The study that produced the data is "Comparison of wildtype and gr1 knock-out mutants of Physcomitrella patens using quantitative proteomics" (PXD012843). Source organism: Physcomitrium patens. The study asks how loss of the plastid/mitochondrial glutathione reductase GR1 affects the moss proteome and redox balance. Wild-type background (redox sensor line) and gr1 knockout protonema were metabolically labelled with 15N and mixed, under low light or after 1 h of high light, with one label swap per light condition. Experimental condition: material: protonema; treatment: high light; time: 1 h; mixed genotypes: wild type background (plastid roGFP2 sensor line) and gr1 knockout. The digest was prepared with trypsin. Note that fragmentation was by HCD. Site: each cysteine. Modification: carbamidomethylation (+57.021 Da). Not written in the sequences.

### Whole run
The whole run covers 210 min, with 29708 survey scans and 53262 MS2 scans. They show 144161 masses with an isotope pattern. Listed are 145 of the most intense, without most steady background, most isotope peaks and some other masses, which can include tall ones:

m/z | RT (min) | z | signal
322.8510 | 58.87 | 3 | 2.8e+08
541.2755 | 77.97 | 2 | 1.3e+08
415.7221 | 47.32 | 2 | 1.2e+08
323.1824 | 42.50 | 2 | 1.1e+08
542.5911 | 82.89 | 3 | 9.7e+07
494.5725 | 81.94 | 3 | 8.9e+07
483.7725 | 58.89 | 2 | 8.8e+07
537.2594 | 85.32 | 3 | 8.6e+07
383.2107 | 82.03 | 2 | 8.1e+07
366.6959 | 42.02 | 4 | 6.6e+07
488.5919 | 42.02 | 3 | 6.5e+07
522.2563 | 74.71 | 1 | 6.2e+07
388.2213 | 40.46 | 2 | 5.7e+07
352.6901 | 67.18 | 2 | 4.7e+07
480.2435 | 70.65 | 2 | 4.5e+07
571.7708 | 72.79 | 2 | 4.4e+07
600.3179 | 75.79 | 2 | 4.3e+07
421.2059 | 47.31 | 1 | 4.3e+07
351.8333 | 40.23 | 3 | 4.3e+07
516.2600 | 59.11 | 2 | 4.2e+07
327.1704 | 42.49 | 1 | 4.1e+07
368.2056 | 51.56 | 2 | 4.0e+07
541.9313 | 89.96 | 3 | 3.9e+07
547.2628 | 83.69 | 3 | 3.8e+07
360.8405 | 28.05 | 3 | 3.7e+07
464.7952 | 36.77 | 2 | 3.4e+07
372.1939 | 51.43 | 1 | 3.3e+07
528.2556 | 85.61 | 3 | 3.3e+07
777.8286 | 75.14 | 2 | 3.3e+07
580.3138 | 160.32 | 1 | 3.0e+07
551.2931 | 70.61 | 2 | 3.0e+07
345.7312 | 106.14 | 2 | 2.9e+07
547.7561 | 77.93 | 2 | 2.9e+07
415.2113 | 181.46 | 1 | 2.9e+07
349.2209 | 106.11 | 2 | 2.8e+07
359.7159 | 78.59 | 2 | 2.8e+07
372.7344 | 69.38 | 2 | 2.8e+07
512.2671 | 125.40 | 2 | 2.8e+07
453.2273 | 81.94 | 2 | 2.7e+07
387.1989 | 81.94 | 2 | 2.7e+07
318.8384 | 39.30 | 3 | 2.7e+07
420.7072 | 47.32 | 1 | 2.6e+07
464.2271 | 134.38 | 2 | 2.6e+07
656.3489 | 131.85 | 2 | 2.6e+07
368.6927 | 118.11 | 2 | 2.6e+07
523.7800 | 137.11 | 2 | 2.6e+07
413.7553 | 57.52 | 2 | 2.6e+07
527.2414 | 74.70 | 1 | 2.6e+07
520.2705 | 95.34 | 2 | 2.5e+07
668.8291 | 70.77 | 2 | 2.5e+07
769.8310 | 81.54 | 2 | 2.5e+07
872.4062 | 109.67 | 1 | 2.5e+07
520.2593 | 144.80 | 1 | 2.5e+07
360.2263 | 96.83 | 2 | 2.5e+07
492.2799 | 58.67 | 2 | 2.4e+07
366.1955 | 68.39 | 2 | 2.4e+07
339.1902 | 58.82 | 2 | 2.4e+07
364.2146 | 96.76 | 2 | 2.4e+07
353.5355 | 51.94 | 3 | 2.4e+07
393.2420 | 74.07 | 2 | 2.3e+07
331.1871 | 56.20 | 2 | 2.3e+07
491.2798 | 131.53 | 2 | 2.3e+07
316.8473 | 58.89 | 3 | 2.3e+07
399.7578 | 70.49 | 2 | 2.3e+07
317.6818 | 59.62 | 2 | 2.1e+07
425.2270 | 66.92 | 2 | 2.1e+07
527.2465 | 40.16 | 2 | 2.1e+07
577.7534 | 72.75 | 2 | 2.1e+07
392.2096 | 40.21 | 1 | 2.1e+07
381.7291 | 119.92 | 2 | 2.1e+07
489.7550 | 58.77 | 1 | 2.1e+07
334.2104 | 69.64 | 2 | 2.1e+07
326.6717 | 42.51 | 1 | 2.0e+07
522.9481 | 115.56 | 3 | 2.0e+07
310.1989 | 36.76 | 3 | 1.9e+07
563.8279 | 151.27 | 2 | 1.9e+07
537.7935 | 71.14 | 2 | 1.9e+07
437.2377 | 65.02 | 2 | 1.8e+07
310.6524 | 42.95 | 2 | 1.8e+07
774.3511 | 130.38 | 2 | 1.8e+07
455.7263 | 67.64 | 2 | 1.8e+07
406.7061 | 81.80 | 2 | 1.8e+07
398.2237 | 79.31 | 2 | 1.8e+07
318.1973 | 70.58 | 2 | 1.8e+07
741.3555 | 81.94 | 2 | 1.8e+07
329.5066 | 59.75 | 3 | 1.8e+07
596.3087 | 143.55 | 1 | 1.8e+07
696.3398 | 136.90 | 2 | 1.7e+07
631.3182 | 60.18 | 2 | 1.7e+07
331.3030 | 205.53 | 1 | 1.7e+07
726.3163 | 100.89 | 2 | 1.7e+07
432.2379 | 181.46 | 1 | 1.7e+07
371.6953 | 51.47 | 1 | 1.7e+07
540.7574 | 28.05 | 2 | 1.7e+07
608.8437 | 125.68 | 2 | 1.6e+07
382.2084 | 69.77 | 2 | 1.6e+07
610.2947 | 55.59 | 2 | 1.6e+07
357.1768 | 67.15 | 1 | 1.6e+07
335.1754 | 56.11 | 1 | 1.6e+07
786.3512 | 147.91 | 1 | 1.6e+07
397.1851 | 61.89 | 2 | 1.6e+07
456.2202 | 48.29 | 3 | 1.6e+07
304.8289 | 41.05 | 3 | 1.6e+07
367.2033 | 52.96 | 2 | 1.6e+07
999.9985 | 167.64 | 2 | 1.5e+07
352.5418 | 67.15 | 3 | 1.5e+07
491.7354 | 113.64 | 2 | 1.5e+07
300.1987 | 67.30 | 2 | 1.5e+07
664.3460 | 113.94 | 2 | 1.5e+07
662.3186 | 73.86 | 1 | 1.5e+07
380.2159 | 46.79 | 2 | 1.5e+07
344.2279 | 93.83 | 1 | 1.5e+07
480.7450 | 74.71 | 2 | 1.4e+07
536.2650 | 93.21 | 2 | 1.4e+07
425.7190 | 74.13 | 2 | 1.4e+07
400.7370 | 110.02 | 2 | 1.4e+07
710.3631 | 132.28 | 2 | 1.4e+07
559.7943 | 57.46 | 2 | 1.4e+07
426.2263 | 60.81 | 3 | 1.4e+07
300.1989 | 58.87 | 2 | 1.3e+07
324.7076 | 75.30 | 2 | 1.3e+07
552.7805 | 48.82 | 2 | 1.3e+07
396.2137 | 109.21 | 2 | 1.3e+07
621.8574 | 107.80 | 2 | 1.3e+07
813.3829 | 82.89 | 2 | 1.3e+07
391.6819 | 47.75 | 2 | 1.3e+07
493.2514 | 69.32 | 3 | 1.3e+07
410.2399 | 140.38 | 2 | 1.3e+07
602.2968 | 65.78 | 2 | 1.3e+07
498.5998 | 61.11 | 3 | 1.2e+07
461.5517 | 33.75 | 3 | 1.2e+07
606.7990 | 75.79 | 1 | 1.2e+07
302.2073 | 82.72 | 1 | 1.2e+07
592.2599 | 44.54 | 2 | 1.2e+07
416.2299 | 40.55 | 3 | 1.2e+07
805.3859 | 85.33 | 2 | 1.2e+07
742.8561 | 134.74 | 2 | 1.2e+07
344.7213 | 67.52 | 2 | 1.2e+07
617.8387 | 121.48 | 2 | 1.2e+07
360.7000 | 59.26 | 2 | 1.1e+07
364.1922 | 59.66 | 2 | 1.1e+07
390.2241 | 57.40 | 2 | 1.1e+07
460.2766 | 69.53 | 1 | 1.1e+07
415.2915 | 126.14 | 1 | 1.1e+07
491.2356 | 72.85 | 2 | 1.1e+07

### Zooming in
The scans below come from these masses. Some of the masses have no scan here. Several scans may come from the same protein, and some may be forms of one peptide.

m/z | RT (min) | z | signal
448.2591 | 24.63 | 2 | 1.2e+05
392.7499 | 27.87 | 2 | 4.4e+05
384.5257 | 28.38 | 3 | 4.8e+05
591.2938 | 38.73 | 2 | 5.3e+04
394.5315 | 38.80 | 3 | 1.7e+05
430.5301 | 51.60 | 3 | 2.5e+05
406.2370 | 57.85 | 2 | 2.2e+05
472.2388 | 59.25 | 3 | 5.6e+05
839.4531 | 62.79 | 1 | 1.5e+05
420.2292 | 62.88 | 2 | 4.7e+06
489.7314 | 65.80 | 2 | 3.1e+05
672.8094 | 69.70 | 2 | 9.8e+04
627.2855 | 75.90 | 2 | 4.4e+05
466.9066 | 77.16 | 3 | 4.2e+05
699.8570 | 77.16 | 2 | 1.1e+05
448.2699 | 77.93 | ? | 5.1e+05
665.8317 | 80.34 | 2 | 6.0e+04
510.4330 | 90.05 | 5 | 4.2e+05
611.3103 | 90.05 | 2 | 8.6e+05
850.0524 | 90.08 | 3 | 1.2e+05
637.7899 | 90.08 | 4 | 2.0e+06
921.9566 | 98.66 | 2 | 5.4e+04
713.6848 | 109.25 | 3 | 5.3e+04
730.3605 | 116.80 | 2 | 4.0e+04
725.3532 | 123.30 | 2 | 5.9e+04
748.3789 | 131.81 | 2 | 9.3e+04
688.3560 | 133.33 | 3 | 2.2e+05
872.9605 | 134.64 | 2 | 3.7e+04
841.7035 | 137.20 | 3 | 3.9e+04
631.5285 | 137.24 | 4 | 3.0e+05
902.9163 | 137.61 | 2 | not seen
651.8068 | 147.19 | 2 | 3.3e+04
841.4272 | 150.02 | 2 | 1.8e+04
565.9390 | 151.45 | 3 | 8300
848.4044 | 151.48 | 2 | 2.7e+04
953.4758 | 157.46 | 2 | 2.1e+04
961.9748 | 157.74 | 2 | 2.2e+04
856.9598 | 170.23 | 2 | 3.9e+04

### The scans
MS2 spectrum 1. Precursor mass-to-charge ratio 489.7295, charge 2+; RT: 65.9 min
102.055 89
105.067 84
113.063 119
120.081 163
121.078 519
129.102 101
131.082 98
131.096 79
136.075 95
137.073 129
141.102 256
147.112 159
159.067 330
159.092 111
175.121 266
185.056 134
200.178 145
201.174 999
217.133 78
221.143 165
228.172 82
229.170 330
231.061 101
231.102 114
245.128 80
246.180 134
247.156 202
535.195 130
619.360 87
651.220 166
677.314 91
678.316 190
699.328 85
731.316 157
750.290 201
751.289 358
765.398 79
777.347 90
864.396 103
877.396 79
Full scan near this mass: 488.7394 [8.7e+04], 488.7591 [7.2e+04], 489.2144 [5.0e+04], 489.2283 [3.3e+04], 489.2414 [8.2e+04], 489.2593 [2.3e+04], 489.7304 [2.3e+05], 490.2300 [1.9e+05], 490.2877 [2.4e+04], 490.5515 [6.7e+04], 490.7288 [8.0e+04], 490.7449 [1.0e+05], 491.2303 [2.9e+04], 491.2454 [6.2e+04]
Candidate sequences: {"TGDGDWTVK": "90%"}
Protein: Cysteine proteinase inhibitor (LOC112292851, A0A2K1JEF1)
Annotation:
147.112  y1
246.180  y2
877.396  y8
129.102  y1-H2O
228.172  y2-H2O
131.082  a2
159.092  imm W

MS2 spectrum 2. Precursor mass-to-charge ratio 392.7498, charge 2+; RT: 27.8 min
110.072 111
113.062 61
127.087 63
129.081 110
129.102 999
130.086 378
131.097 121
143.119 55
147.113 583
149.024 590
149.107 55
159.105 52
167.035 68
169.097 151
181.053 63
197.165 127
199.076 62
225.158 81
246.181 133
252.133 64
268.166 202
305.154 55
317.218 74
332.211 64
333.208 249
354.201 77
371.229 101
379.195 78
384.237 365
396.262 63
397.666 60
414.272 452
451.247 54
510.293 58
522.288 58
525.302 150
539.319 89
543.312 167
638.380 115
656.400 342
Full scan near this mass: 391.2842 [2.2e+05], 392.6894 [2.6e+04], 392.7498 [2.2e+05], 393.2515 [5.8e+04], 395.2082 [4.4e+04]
Candidate sequences: {"KLEPAVK": "99%"}
Protein: 20 kDa chaperonin, chloroplastic (LOC112272813, A0A2K1IX56)
Annotation:
147.113  y1
246.181  y2
317.218  y3
414.272  y4
543.312  y5
656.400  y6
371.229  b3
539.319  b5
129.102  y1-H2O
130.086  y1-NH3
396.262  y4-H2O
525.302  y5-H2O
225.158  b2-NH3
354.201  b3-NH3
522.288  b5-NH3
384.237  prec-NH3++
169.097  int PA
268.166  int PAV

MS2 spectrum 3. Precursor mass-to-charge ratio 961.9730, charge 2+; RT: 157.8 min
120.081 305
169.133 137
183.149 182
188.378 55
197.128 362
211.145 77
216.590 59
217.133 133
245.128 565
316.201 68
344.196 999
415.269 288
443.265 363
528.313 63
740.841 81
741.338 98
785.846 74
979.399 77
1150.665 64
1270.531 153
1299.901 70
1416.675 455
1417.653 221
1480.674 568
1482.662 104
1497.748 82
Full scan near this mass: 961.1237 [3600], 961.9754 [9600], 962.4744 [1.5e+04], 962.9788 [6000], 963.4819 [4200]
Candidate sequences: {"VPFVPISGFEGDNM(+15.99)IER": "90%"}
Protein: Elongation factor 1-alpha (LOC112288692, A9SA16)
Annotation:
1270.531  y11
1480.674  y13
740.841  y13++
197.128  b2
344.196  b3
443.265  b4
1416.675  y13-CH4SO
169.133  a2
316.201  a3
415.269  a4
183.149  int PI-CO
211.145  int PI
217.133  int PF-CO
245.128  int PF
120.081  imm F
741.338  y13++ isotope

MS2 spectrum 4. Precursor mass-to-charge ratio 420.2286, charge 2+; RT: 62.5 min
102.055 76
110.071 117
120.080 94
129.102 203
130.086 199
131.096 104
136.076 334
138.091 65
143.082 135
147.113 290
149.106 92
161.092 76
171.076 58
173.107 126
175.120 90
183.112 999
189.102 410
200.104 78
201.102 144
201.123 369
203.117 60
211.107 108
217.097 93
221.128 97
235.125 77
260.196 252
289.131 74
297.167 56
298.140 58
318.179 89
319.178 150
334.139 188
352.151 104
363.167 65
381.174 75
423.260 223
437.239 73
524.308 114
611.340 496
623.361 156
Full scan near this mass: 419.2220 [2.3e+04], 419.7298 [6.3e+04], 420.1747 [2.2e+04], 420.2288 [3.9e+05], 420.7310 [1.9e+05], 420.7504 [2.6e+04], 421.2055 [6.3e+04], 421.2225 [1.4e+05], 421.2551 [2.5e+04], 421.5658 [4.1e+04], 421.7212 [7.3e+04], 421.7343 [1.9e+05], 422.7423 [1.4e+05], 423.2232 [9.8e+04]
Candidate sequences: {"EVSTYLK": "99%"}
Protein: a variant or close relative of Elongation factor 1-alpha (LOC112288692, A9SA16)
Annotation:
147.113  y1
260.196  y2
423.260  y3
524.308  y4
611.340  y5
129.102  y1-H2O
130.086  y1-NH3
297.167  y5-H2O++
211.107  b2-H2O
298.140  b3-H2O
102.055  a1
201.123  a2
334.139  int STY-H2O
352.151  int STY
136.076  imm Y

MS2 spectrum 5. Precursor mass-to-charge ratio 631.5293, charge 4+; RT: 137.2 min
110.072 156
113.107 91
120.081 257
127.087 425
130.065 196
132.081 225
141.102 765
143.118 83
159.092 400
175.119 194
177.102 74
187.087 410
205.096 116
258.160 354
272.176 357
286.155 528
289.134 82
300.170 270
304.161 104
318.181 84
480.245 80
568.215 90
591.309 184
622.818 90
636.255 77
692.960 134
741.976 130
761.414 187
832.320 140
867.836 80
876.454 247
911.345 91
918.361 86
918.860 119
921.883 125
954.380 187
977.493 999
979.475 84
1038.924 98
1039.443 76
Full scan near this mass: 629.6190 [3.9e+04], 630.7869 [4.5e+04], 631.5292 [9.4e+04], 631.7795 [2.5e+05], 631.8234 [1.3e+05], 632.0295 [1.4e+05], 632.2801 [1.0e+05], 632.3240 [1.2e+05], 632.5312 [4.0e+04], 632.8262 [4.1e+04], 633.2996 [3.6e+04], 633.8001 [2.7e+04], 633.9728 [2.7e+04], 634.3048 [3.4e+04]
Candidate sequences: {"IWFGIATAHDFESHDDM(+15.99)TEER": "99%"}
Protein: Photosystem I P700 chlorophyll a apoprotein A2 (psaB, Q8MFA2)
Annotation:
175.119  y1
304.161  y2
911.345  y7
568.215  y9++
832.320  y13++
867.836  y14++
918.361  y15++
636.255  y16+++
1038.924  y18++
692.960  y18+++
741.976  y19+++
300.170  b2
286.155  y2-H2O
272.176  a2
318.181  int FGI
110.072  imm H
120.081  imm F
159.092  imm W
918.860  y15++ isotope

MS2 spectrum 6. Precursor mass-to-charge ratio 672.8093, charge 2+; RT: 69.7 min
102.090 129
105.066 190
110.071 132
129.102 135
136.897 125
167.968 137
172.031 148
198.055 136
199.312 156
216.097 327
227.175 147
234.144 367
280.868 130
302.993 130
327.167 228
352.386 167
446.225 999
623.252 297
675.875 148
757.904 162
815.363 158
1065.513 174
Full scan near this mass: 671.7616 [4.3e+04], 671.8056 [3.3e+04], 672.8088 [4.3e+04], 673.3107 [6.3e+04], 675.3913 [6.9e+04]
Candidate sequences: {"SQNSLEGM(+15.99)TFSK": "90%"}
Protein: Cysteine proteinase inhibitor (LOC112292851, A0A2K1JEF1)
Annotation:
234.144  y2
815.363  y7
216.097  b2
129.102  y1-H2O

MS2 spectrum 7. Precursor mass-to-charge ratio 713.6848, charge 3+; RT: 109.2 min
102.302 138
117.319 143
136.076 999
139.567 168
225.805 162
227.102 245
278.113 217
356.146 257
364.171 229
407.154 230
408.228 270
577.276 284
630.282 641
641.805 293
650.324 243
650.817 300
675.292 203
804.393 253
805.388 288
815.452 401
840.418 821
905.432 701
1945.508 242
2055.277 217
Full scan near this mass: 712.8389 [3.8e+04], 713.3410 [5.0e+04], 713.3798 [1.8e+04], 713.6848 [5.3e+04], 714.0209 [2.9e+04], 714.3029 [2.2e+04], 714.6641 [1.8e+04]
Candidate sequences: {"RASGEEPLPEEEPNNPVFK": "60%"}
Protein: Eukaryotic translation initiation factor 3 subunit H (LOC112283534, A0A2K1KFZ9), if the peptide is right
Annotation:
815.452  y7
408.228  y7++
650.324  y11++
630.282  b6
364.171  b7++
840.418  b8
641.805  y11-NH3++
356.146  int EEP
Probably mixed in: GGYEITIDTQDGR, 2+, precursor 712.84. Ions: b3 278.113, b4 407.154, y7 804.393, y8 905.432

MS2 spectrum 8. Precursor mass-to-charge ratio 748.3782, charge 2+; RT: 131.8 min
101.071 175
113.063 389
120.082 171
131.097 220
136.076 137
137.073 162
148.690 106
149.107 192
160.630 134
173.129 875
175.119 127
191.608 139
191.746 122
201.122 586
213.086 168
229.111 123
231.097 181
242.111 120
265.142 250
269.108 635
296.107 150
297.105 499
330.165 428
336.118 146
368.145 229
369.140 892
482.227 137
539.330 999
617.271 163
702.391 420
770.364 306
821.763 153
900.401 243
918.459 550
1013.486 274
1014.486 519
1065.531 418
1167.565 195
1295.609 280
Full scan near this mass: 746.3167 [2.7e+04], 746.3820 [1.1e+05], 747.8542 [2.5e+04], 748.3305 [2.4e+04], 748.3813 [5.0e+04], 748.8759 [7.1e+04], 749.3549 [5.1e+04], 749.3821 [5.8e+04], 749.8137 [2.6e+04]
Candidate sequences: {"TVETFSEYPPLGR": "99%"}
Protein: a variant or close relative of Elongation factor 1-alpha (LOC112288692, A9SA16)
Annotation:
175.119  y1
539.330  y5
702.391  y6
918.459  y8
1065.531  y9
1295.609  y11
201.122  b2
330.165  b3
173.129  a2
213.086  int ET-H2O
231.097  int ET
120.082  imm F
136.076  imm Y

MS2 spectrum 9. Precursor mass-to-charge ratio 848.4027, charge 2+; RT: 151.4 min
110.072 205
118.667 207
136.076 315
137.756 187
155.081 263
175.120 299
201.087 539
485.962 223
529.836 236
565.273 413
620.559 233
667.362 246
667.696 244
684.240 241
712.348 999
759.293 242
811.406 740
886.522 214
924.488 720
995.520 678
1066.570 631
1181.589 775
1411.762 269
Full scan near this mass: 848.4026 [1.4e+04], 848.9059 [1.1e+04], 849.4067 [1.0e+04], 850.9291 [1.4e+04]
Candidate sequences: {"AEANEDAALVFFNER": "99%"}
Protein: CSC1-like protein ERD4 (LOC112289665, A9S3X9)
Annotation:
175.120  y1
565.273  y4
712.348  y5
811.406  y6
924.488  y7
995.520  y8
1066.570  y9
1181.589  y10
201.087  b2
684.240  b7-NH3

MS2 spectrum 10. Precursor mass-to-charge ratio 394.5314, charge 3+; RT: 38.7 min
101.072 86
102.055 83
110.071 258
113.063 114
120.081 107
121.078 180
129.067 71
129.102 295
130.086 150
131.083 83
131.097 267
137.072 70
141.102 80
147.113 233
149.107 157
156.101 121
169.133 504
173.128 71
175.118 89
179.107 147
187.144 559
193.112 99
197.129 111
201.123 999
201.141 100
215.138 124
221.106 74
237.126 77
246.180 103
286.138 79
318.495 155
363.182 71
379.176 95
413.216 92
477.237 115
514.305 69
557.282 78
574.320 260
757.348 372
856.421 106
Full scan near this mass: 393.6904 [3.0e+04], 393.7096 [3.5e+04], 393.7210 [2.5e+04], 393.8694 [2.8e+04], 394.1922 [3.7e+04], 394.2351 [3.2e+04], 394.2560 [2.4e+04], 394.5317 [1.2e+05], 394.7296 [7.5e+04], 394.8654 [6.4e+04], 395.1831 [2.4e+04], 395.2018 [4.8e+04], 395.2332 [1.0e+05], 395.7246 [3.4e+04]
Candidate sequences: {"DIPVSQEHEK": "90%"}
Protein: CSC1-like protein ERD4 (LOC112289665, A9S3X9)
Annotation:
147.113  y1
413.216  y3
757.348  y6
379.176  y6++
856.421  y7
477.237  y8++
318.495  y8+++
129.102  y1-H2O
130.086  y1-NH3
201.123  a2
101.072  imm Q
102.055  imm E
110.071  imm H

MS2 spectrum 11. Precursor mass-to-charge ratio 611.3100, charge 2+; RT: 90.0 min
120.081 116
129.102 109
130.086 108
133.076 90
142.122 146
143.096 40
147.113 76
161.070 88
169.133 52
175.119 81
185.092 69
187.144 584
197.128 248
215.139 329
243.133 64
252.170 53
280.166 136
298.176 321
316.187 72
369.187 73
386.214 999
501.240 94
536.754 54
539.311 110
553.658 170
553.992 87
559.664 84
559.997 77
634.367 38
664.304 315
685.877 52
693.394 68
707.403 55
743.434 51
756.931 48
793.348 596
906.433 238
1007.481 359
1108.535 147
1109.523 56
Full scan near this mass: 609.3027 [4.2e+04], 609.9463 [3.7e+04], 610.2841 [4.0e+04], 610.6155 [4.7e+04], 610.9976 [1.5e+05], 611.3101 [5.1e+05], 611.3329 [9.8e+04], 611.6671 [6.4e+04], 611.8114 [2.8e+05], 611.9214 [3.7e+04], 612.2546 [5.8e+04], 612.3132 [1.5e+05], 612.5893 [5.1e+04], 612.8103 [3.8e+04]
Candidate sequences: {"ITTIEYDPNR": "99%"}
Protein: Large ribosomal subunit protein uL2c (rpl2, P60407)
Annotation:
175.119  y1
386.214  y3
501.240  y4
664.304  y5
793.348  y6
906.433  y7
1007.481  y8
1108.535  y9
215.139  b2
316.187  b3
369.187  y3-NH3
197.128  b2-H2O
298.176  b3-H2O
187.144  a2
243.133  int IE

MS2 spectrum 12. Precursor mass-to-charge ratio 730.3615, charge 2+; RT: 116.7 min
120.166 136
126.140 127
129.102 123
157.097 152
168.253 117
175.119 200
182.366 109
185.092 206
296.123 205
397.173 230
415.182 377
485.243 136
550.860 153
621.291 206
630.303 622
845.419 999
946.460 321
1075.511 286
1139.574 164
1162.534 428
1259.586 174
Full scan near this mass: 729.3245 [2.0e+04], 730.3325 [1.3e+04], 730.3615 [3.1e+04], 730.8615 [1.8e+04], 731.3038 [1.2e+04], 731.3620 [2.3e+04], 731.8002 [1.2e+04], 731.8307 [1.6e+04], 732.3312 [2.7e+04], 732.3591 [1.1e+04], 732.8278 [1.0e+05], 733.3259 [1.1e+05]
Candidate sequences: {"LSPSETPEMLAER": "99%"}
Protein: indole-3-glycerol-phosphate synthase (LOC112273628, A9TA68)
Annotation:
175.119  y1
845.419  y7
946.460  y8
1075.511  y9
1162.534  y10
1259.586  y11
630.303  y11++
621.291  y11-H2O++
157.097  int SP-CO
185.092  int SP
415.182  int PSET

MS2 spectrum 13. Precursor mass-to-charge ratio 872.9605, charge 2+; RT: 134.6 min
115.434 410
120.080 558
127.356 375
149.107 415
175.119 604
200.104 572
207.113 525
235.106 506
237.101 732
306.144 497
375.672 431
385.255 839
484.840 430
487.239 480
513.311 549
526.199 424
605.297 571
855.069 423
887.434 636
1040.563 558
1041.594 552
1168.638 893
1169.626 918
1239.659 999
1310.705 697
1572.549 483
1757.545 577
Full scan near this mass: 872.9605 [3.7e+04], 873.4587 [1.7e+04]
Candidate sequences: {"SFAQAAQAEVEVQPLR as its M+1 isotope": "99%"}
Protein: Eukaryotic translation initiation factor 3 subunit H (LOC112283534, A0A2K1KFZ9)
Annotation:
175.119  y1
385.255  y3
513.311  y4
1040.563  y9
1168.638  y10
1239.659  y11
1310.705  y12
235.106  b2
306.144  b3
487.239  b5-H2O
207.113  a2
200.104  int AQ
120.080  imm F

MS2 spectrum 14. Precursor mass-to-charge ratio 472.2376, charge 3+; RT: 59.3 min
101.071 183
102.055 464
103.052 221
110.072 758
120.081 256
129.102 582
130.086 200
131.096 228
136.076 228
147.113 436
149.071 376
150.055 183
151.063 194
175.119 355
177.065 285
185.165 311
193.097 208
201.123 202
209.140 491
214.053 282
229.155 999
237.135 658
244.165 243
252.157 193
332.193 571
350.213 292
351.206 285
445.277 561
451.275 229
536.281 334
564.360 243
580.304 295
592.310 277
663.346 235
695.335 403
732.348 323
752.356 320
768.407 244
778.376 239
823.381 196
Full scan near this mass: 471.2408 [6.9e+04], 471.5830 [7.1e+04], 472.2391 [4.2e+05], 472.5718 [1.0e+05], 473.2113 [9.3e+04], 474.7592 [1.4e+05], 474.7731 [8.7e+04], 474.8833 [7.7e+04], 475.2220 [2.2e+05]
Candidate sequences: {"HVIGETDAM(+15.99)IGQK": "99%"}
Protein: Triosephosphate isomerase (LOC112293281, A0A2K1J847)
Annotation:
147.113  y1
332.193  y3
445.277  y4
592.310  y5
663.346  y6
778.376  y7
237.135  b2
350.213  b3
536.281  b5
752.356  b7
129.102  y1-H2O
130.086  y1-NH3
209.140  a2
101.071  imm Q
102.055  imm E
110.072  imm H

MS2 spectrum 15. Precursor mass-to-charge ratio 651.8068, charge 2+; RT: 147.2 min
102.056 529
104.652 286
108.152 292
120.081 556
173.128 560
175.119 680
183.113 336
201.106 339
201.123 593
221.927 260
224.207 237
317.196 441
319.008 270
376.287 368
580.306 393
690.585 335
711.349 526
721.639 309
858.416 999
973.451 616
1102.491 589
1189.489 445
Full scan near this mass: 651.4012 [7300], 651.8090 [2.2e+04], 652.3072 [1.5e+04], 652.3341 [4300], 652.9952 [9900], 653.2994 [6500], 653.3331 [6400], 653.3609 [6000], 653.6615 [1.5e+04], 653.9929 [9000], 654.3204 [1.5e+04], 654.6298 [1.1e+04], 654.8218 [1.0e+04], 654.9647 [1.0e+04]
Candidate sequences: {"LSEDFMELYR": "99%"}
Protein: Eukaryotic translation initiation factor 3 subunit H (LOC112283534, A0A2K1KFZ9)
Annotation:
175.119  y1
580.306  y4
711.349  y5
858.416  y6
973.451  y7
1102.491  y8
201.123  b2
183.113  b2-H2O
173.128  a2
102.056  imm E
120.081  imm F

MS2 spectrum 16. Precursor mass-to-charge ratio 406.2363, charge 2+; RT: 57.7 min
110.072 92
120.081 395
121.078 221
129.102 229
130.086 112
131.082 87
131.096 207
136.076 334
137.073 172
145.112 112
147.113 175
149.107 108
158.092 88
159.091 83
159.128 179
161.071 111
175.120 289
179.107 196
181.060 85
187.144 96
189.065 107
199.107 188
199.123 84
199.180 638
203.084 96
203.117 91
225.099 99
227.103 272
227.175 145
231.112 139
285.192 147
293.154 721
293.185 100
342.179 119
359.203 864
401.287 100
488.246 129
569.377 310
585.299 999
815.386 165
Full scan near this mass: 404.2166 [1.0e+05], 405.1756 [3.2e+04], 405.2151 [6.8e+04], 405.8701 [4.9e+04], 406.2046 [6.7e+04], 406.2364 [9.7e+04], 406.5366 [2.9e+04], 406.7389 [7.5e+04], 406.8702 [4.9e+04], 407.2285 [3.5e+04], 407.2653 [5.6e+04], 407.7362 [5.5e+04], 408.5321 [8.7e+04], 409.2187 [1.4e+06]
Candidate sequences: {"ILPEPSR": "75%"}
Protein: Eukaryotic translation initiation factor 3 subunit H (LOC112283534, A0A2K1KFZ9), if the peptide is right
Annotation:
175.120  y1
359.203  y3
488.246  y4
585.299  y5
293.154  y5++
227.175  b2
158.092  y1-NH3
342.179  y3-NH3
199.180  a2
199.107  int PE-CO
227.103  int PE

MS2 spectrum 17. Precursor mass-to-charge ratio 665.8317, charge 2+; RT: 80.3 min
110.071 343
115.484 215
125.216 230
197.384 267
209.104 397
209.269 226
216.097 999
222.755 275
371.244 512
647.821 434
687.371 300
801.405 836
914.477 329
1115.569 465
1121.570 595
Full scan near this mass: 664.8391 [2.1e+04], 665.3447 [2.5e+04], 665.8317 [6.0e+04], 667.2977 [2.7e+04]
Candidate sequences: {"SQSNIDDVTPVR": "90%"}
Protein: F-box domain-containing protein (LOC112296067, A0A2K1IZD0)
Annotation:
371.244  y3
801.405  y7
914.477  y8
1115.569  y10
216.097  b2

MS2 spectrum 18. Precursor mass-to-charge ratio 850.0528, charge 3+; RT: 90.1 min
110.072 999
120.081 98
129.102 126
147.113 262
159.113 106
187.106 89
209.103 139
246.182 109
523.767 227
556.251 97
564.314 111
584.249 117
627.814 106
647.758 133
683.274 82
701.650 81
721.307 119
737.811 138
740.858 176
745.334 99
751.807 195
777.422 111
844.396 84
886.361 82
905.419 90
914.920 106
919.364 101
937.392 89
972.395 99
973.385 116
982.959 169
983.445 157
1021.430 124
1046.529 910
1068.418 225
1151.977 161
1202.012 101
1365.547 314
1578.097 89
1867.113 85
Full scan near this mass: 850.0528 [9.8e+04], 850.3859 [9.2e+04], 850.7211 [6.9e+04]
Candidate sequences: {"SVEMHHESMPEAHPGDNVGFNVK": "99%"}
Protein: Elongation factor 1-alpha (LOC112288692, A9SA16)
Annotation:
147.113  y1
246.182  y2
564.314  y5
777.422  y7
1046.529  y10
523.767  y10++
627.814  y12++
740.858  y14++
982.959  y18++
187.106  b2
584.249  b5
721.307  b6
937.392  b8
1068.418  b9
647.758  b11++
1365.547  b12
683.274  b12++
751.807  b13++
886.361  b16++
1021.430  b19++
1151.977  b21++
129.102  y1-H2O
905.419  y17-H2O++
919.364  b8-H2O
159.113  a2
556.251  a5
209.103  int AH
110.072  imm H
120.081  imm F

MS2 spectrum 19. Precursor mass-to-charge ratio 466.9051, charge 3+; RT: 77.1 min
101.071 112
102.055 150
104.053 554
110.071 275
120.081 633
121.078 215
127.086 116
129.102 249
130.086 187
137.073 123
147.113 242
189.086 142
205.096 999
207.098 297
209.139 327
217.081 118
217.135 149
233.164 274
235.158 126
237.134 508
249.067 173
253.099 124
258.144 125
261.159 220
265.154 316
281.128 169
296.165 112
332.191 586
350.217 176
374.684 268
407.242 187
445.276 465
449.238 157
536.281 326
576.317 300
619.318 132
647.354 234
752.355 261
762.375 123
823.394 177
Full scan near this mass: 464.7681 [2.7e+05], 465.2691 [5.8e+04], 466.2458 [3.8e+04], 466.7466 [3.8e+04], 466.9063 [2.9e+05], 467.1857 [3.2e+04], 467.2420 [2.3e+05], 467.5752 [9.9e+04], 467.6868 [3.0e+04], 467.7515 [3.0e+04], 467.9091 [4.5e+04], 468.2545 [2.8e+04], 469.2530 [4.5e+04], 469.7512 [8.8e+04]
Against scan 14, the neutral mass is about 16.00 Da lighter. The peaks in common include that scan's b2, b3, b5, b7, y1, y3 and y4. Moved by the same mass: that scan's y5 to 576.317, y6 to 647.354, y7 to 762.375.
Candidate sequences: {"HVIGETDAMIGQK": "99%"}
Protein: Triosephosphate isomerase (LOC112293281, A0A2K1J847)
Annotation:
147.113  y1
332.191  y3
445.276  y4
576.317  y5
647.354  y6
762.375  y7
237.134  b2
350.217  b3
407.242  b4
536.281  b5
752.355  b7
823.394  b8
129.102  y1-H2O
130.086  y1-NH3
258.144  y2-NH3
619.318  b6-H2O
209.139  a2
189.086  int TD-CO
217.081  int TD
101.071  imm Q
102.055  imm E
104.053  imm M
110.071  imm H

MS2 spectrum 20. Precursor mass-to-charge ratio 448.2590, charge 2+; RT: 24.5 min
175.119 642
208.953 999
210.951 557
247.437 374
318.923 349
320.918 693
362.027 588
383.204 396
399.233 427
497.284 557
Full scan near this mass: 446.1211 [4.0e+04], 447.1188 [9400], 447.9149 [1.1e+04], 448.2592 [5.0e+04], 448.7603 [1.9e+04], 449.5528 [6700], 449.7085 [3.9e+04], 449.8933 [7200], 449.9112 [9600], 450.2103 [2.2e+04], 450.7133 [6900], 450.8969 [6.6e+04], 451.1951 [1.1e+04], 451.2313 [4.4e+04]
Candidate sequences: unassigned

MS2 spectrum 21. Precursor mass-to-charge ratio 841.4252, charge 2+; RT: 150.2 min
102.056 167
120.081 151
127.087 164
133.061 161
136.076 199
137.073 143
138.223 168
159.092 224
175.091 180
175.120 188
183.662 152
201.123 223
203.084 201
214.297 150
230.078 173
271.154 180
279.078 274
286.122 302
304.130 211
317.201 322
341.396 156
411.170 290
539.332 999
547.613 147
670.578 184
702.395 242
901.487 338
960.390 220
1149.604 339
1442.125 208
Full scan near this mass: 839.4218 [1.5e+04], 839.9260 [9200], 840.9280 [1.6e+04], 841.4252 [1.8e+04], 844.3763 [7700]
Candidate sequences: {"AMTVETFAQYPPLGR as its M+1 isotope": "99%"}
Protein: a variant or close relative of Elongation factor 1-alpha (LOC112288692, A9SA16)
Annotation:
175.120  y1
539.332  y5
702.395  y6
901.487  y8
1149.604  y10
203.084  b2
304.130  b3
286.122  b3-H2O
175.091  a2
201.123  int TV
102.056  imm E
120.081  imm F
136.076  imm Y

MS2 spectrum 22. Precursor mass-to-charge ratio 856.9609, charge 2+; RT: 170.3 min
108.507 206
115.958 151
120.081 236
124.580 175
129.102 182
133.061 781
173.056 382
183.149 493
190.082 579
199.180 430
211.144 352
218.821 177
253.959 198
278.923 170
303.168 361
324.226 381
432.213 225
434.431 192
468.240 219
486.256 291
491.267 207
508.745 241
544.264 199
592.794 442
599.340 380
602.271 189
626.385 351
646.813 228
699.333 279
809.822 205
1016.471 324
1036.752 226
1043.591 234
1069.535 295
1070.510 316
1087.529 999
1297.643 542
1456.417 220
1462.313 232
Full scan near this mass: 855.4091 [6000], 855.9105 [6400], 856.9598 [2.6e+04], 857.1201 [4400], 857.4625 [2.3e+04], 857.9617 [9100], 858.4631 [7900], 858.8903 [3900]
Candidate sequences: {"VGDTIISSNEAPILIGN": "99%"}
Protein: Large ribosomal subunit protein uL2c (rpl2, P60407)
Annotation:
133.061  y1
190.082  y2
303.168  y3
626.385  y6
486.256  b5
599.340  b6
1087.529  b11
173.056  y2-NH3
468.240  b5-H2O
1070.510  b11-NH3
129.102  a2
183.149  int PI-CO
211.144  int PI
324.226  int PIL

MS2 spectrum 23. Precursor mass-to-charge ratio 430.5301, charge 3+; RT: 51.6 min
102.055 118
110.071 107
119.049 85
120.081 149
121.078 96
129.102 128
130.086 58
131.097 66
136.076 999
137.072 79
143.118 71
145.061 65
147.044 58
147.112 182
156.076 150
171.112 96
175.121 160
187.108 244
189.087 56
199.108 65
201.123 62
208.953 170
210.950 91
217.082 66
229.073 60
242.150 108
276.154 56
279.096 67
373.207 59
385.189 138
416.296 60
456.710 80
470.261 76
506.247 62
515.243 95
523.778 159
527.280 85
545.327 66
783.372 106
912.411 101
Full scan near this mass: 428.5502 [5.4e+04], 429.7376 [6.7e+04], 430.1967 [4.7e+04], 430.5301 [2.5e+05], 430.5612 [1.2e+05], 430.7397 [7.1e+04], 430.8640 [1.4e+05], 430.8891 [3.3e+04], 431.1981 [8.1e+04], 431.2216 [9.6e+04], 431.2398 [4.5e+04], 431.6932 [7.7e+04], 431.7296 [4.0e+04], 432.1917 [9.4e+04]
Candidate sequences: {"YDVESERPTGH": "75%"}
Protein: ENTH domain-containing protein (LOC112274208, A0A2K1ISP5), if the peptide is right
Annotation:
156.076  y1
783.372  y7
912.411  y8
456.710  y8++
506.247  y9++
279.096  b2
102.055  imm E
110.071  imm H
136.076  imm Y

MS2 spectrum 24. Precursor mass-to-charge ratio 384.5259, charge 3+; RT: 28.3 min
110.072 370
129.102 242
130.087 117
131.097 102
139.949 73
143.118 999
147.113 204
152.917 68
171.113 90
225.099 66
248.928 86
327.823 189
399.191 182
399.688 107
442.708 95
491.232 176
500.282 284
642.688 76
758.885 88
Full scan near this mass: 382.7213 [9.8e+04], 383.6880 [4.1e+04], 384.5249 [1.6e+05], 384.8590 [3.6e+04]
Candidate sequences: {"GIPSHCPAGQK": "99%"}
Protein: Phytocyanin domain-containing protein (LOC112279538, A0A2K1KVZ2)
Annotation:
147.113  y1
500.282  y5
399.191  y7++
442.708  y8++
491.232  y9++
327.823  y9+++
171.113  b2
129.102  y1-H2O
130.087  y1-NH3
143.118  a2
225.099  int SH
110.072  imm H

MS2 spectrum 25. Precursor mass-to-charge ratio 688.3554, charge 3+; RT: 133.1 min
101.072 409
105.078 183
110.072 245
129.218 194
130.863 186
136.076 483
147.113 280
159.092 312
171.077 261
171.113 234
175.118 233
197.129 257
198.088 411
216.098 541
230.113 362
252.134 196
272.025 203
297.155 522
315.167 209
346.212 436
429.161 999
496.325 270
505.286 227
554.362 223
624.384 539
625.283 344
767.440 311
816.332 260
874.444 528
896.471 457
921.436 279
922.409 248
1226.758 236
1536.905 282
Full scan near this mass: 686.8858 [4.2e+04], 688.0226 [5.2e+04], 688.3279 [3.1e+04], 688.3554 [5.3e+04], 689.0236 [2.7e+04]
Candidate sequences: {"QSVPTDDPVVQEAAEHVIK as its M+1 isotope": "90%"}
Protein: Cysteine proteinase inhibitor (LOC112292851, A0A2K1JEF1)
Annotation:
147.113  y1
496.325  y4
767.440  y7
896.471  y8
874.444  y16++
216.098  b2
315.167  b3
198.088  b2-H2O
297.155  b3-H2O
921.436  b9-H2O
922.409  b9-NH3
101.072  a1
197.129  int VP
429.161  int PTDD
625.283  int PTDDPV
110.072  imm H

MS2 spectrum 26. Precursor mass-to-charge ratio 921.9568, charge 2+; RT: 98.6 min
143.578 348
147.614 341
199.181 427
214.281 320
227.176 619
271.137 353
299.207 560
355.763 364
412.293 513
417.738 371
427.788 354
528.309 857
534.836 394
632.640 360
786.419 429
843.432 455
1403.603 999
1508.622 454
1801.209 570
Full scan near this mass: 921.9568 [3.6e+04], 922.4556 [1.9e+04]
Candidate sequences: {"ILGGVGGQSCAGEEGPAGVK": "60%"}
Protein: Carbohydrate-binding-like fold protein (LOC112291200, A0A2K1JJD6), if the peptide is right
Annotation:
528.309  y6
843.432  y9
1403.603  y15
227.176  b2
199.181  a2
271.137  int GGVG

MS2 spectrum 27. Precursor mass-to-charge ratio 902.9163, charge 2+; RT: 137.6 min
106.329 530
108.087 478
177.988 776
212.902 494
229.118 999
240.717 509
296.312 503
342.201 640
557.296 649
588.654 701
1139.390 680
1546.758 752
Candidate sequences: {"DLLLQCCTDEAPDVR": "45%"}
Protein: Transportin-1 (LOC112278389, A0A7I4CZ63), if the peptide is right
Annotation:
557.296  y5
229.118  b2
342.201  b3

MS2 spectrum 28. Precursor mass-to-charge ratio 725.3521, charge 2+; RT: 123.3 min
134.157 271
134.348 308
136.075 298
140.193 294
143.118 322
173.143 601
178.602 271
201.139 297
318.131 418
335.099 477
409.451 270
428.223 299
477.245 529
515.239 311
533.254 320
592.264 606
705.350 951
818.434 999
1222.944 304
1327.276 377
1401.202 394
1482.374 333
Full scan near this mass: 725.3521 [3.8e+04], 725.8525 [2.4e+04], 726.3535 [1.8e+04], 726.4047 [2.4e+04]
Candidate sequences: {"TTDWQLIDSGSAR": "90%"}
Protein: Transducin/WD40 repeat-like superfamily protein (LOC112283157, A0A7I4FBT6)
Annotation:
477.245  y5
592.264  y6
705.350  y7
818.434  y8
318.131  b3

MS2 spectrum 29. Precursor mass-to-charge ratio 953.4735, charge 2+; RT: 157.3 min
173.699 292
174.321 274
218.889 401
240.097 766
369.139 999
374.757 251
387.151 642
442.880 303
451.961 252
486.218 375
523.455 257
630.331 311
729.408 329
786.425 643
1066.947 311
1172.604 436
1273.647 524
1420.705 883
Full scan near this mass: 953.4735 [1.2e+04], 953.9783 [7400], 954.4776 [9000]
Candidate sequences: {"EQEVFTSADLGVRPGGPF": "90%"}
Protein: Cysteine proteinase inhibitor (LOC112292851, A0A2K1JEF1)
Annotation:
630.331  y6
729.408  y7
786.425  y8
1172.604  y12
1273.647  y13
1420.705  y14
387.151  b3
486.218  b4
240.097  b2-H2O
369.139  b3-H2O

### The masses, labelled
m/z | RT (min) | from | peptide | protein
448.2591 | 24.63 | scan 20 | unlabelled | -
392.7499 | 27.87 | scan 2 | KLEPAVK | 20 kDa chaperonin, chloroplastic (A0A2K1IX56)
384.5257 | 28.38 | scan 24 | GIPSHCPAGQK | Phytocyanin domain-containing protein (A0A2K1KVZ2)
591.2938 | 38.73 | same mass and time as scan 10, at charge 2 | DIPVSQEHEK | CSC1-like protein ERD4 (A9S3X9)
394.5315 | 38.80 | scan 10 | DIPVSQEHEK | CSC1-like protein ERD4 (A9S3X9)
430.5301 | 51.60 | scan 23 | YDVESERPTGH (uncertain) | ENTH domain-containing protein (A0A2K1ISP5), if the peptide is right
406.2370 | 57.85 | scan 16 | ILPEPSR (uncertain) | Eukaryotic translation initiation factor 3 subunit H (A0A2K1KFZ9), if the peptide is right
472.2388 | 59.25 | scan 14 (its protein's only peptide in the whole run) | HVIGETDAM(+15.99)IGQK | Triosephosphate isomerase (A0A2K1J847) (rests on one peptide)
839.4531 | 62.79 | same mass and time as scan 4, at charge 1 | EVSTYLK | a variant or close relative of Elongation factor 1-alpha (A9SA16)
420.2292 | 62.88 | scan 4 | EVSTYLK | a variant or close relative of Elongation factor 1-alpha (A9SA16)
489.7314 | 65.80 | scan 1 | TGDGDWTVK | Cysteine proteinase inhibitor (A0A2K1JEF1)
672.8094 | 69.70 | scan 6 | SQNSLEGM(+15.99)TFSK | Cysteine proteinase inhibitor (A0A2K1JEF1)
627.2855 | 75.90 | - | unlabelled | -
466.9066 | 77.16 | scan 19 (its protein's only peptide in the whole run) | HVIGETDAMIGQK | Triosephosphate isomerase (A0A2K1J847) (rests on one peptide)
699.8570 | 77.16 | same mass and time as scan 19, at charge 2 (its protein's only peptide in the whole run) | HVIGETDAMIGQK | Triosephosphate isomerase (A0A2K1J847) (rests on one peptide)
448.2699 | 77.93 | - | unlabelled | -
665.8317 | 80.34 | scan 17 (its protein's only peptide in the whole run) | SQSNIDDVTPVR | F-box domain-containing protein (A0A2K1IZD0) (rests on one peptide)
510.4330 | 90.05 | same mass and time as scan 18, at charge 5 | SVEMHHESMPEAHPGDNVGFNVK | Elongation factor 1-alpha (A9SA16)
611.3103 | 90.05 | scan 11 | ITTIEYDPNR | rpl2
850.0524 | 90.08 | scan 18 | SVEMHHESMPEAHPGDNVGFNVK | Elongation factor 1-alpha (A9SA16)
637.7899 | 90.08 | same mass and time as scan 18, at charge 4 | SVEMHHESMPEAHPGDNVGFNVK | Elongation factor 1-alpha (A9SA16)
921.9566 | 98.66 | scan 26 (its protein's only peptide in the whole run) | ILGGVGGQSCAGEEGPAGVK (uncertain) | Carbohydrate-binding-like fold protein (A0A2K1JJD6), if the peptide is right (rests on one peptide)
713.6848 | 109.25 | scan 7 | RASGEEPLPEEEPNNPVFK (uncertain) | Eukaryotic translation initiation factor 3 subunit H (A0A2K1KFZ9), if the peptide is right
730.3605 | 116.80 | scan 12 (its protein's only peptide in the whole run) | LSPSETPEMLAER | indole-3-glycerol-phosphate synthase (A9TA68) (rests on one peptide)
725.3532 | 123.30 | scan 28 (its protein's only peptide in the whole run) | TTDWQLIDSGSAR | Transducin/WD40 repeat-like superfamily protein (A0A7I4FBT6) (rests on one peptide)
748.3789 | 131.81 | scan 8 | TVETFSEYPPLGR | a variant or close relative of Elongation factor 1-alpha (A9SA16)
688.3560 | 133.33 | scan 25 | QSVPTDDPVVQEAAEHVIK as its M+1 isotope | Cysteine proteinase inhibitor (A0A2K1JEF1)
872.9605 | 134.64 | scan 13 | SFAQAAQAEVEVQPLR as its M+1 isotope | Eukaryotic translation initiation factor 3 subunit H (A0A2K1KFZ9)
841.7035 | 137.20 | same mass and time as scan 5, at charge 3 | IWFGIATAHDFESHDDM(+15.99)TEER | psaB
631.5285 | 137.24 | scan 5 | IWFGIATAHDFESHDDM(+15.99)TEER | psaB
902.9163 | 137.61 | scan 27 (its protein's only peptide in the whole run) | DLLLQCCTDEAPDVR (only a guess) | Transportin-1 (A0A7I4CZ63), if the peptide is right (rests on one peptide)
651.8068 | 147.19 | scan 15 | LSEDFMELYR | Eukaryotic translation initiation factor 3 subunit H (A0A2K1KFZ9)
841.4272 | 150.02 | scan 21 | AMTVETFAQYPPLGR as its M+1 isotope | a variant or close relative of Elongation factor 1-alpha (A9SA16)
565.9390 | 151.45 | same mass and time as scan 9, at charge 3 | AEANEDAALVFFNER | CSC1-like protein ERD4 (A9S3X9)
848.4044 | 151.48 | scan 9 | AEANEDAALVFFNER | CSC1-like protein ERD4 (A9S3X9)
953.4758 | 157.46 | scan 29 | EQEVFTSADLGVRPGGPF | Cysteine proteinase inhibitor (A0A2K1JEF1)
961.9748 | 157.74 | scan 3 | VPFVPISGFEGDNM(+15.99)IER | Elongation factor 1-alpha (A9SA16)
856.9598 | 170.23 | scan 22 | VGDTIISSNEAPILIGN | rpl2

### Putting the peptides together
- Scans 1, 6, 25 and 29: 4 peptides of Cysteine proteinase inhibitor (LOC112292851, A0A2K1JEF1). These scans cover residues 32-43, 94-111, 125-143 and 196-204 of its 209 residues.
- Scans 3, 4, 8, 18 and 21: 5 peptides of Elongation factor 1-alpha (LOC112288692, A9SA16) or of its close relatives.
- Scans 9 and 10: 2 peptides of CSC1-like protein ERD4 (LOC112289665, A9S3X9). These scans cover residues 194-203 and 307-321 of its 740 residues.
- Scans 11 and 22: 2 peptides of Large ribosomal subunit protein uL2c (rpl2, P60407). These scans cover residues 78-87 and 112-128 of its 277 residues.
- Scans 13 and 15: 2 peptides of Eukaryotic translation initiation factor 3 subunit H (LOC112283534, A0A2K1KFZ9). These scans cover residues 11-26 and 159-168 of its 342 residues. Scans 7 and 16 may belong here too.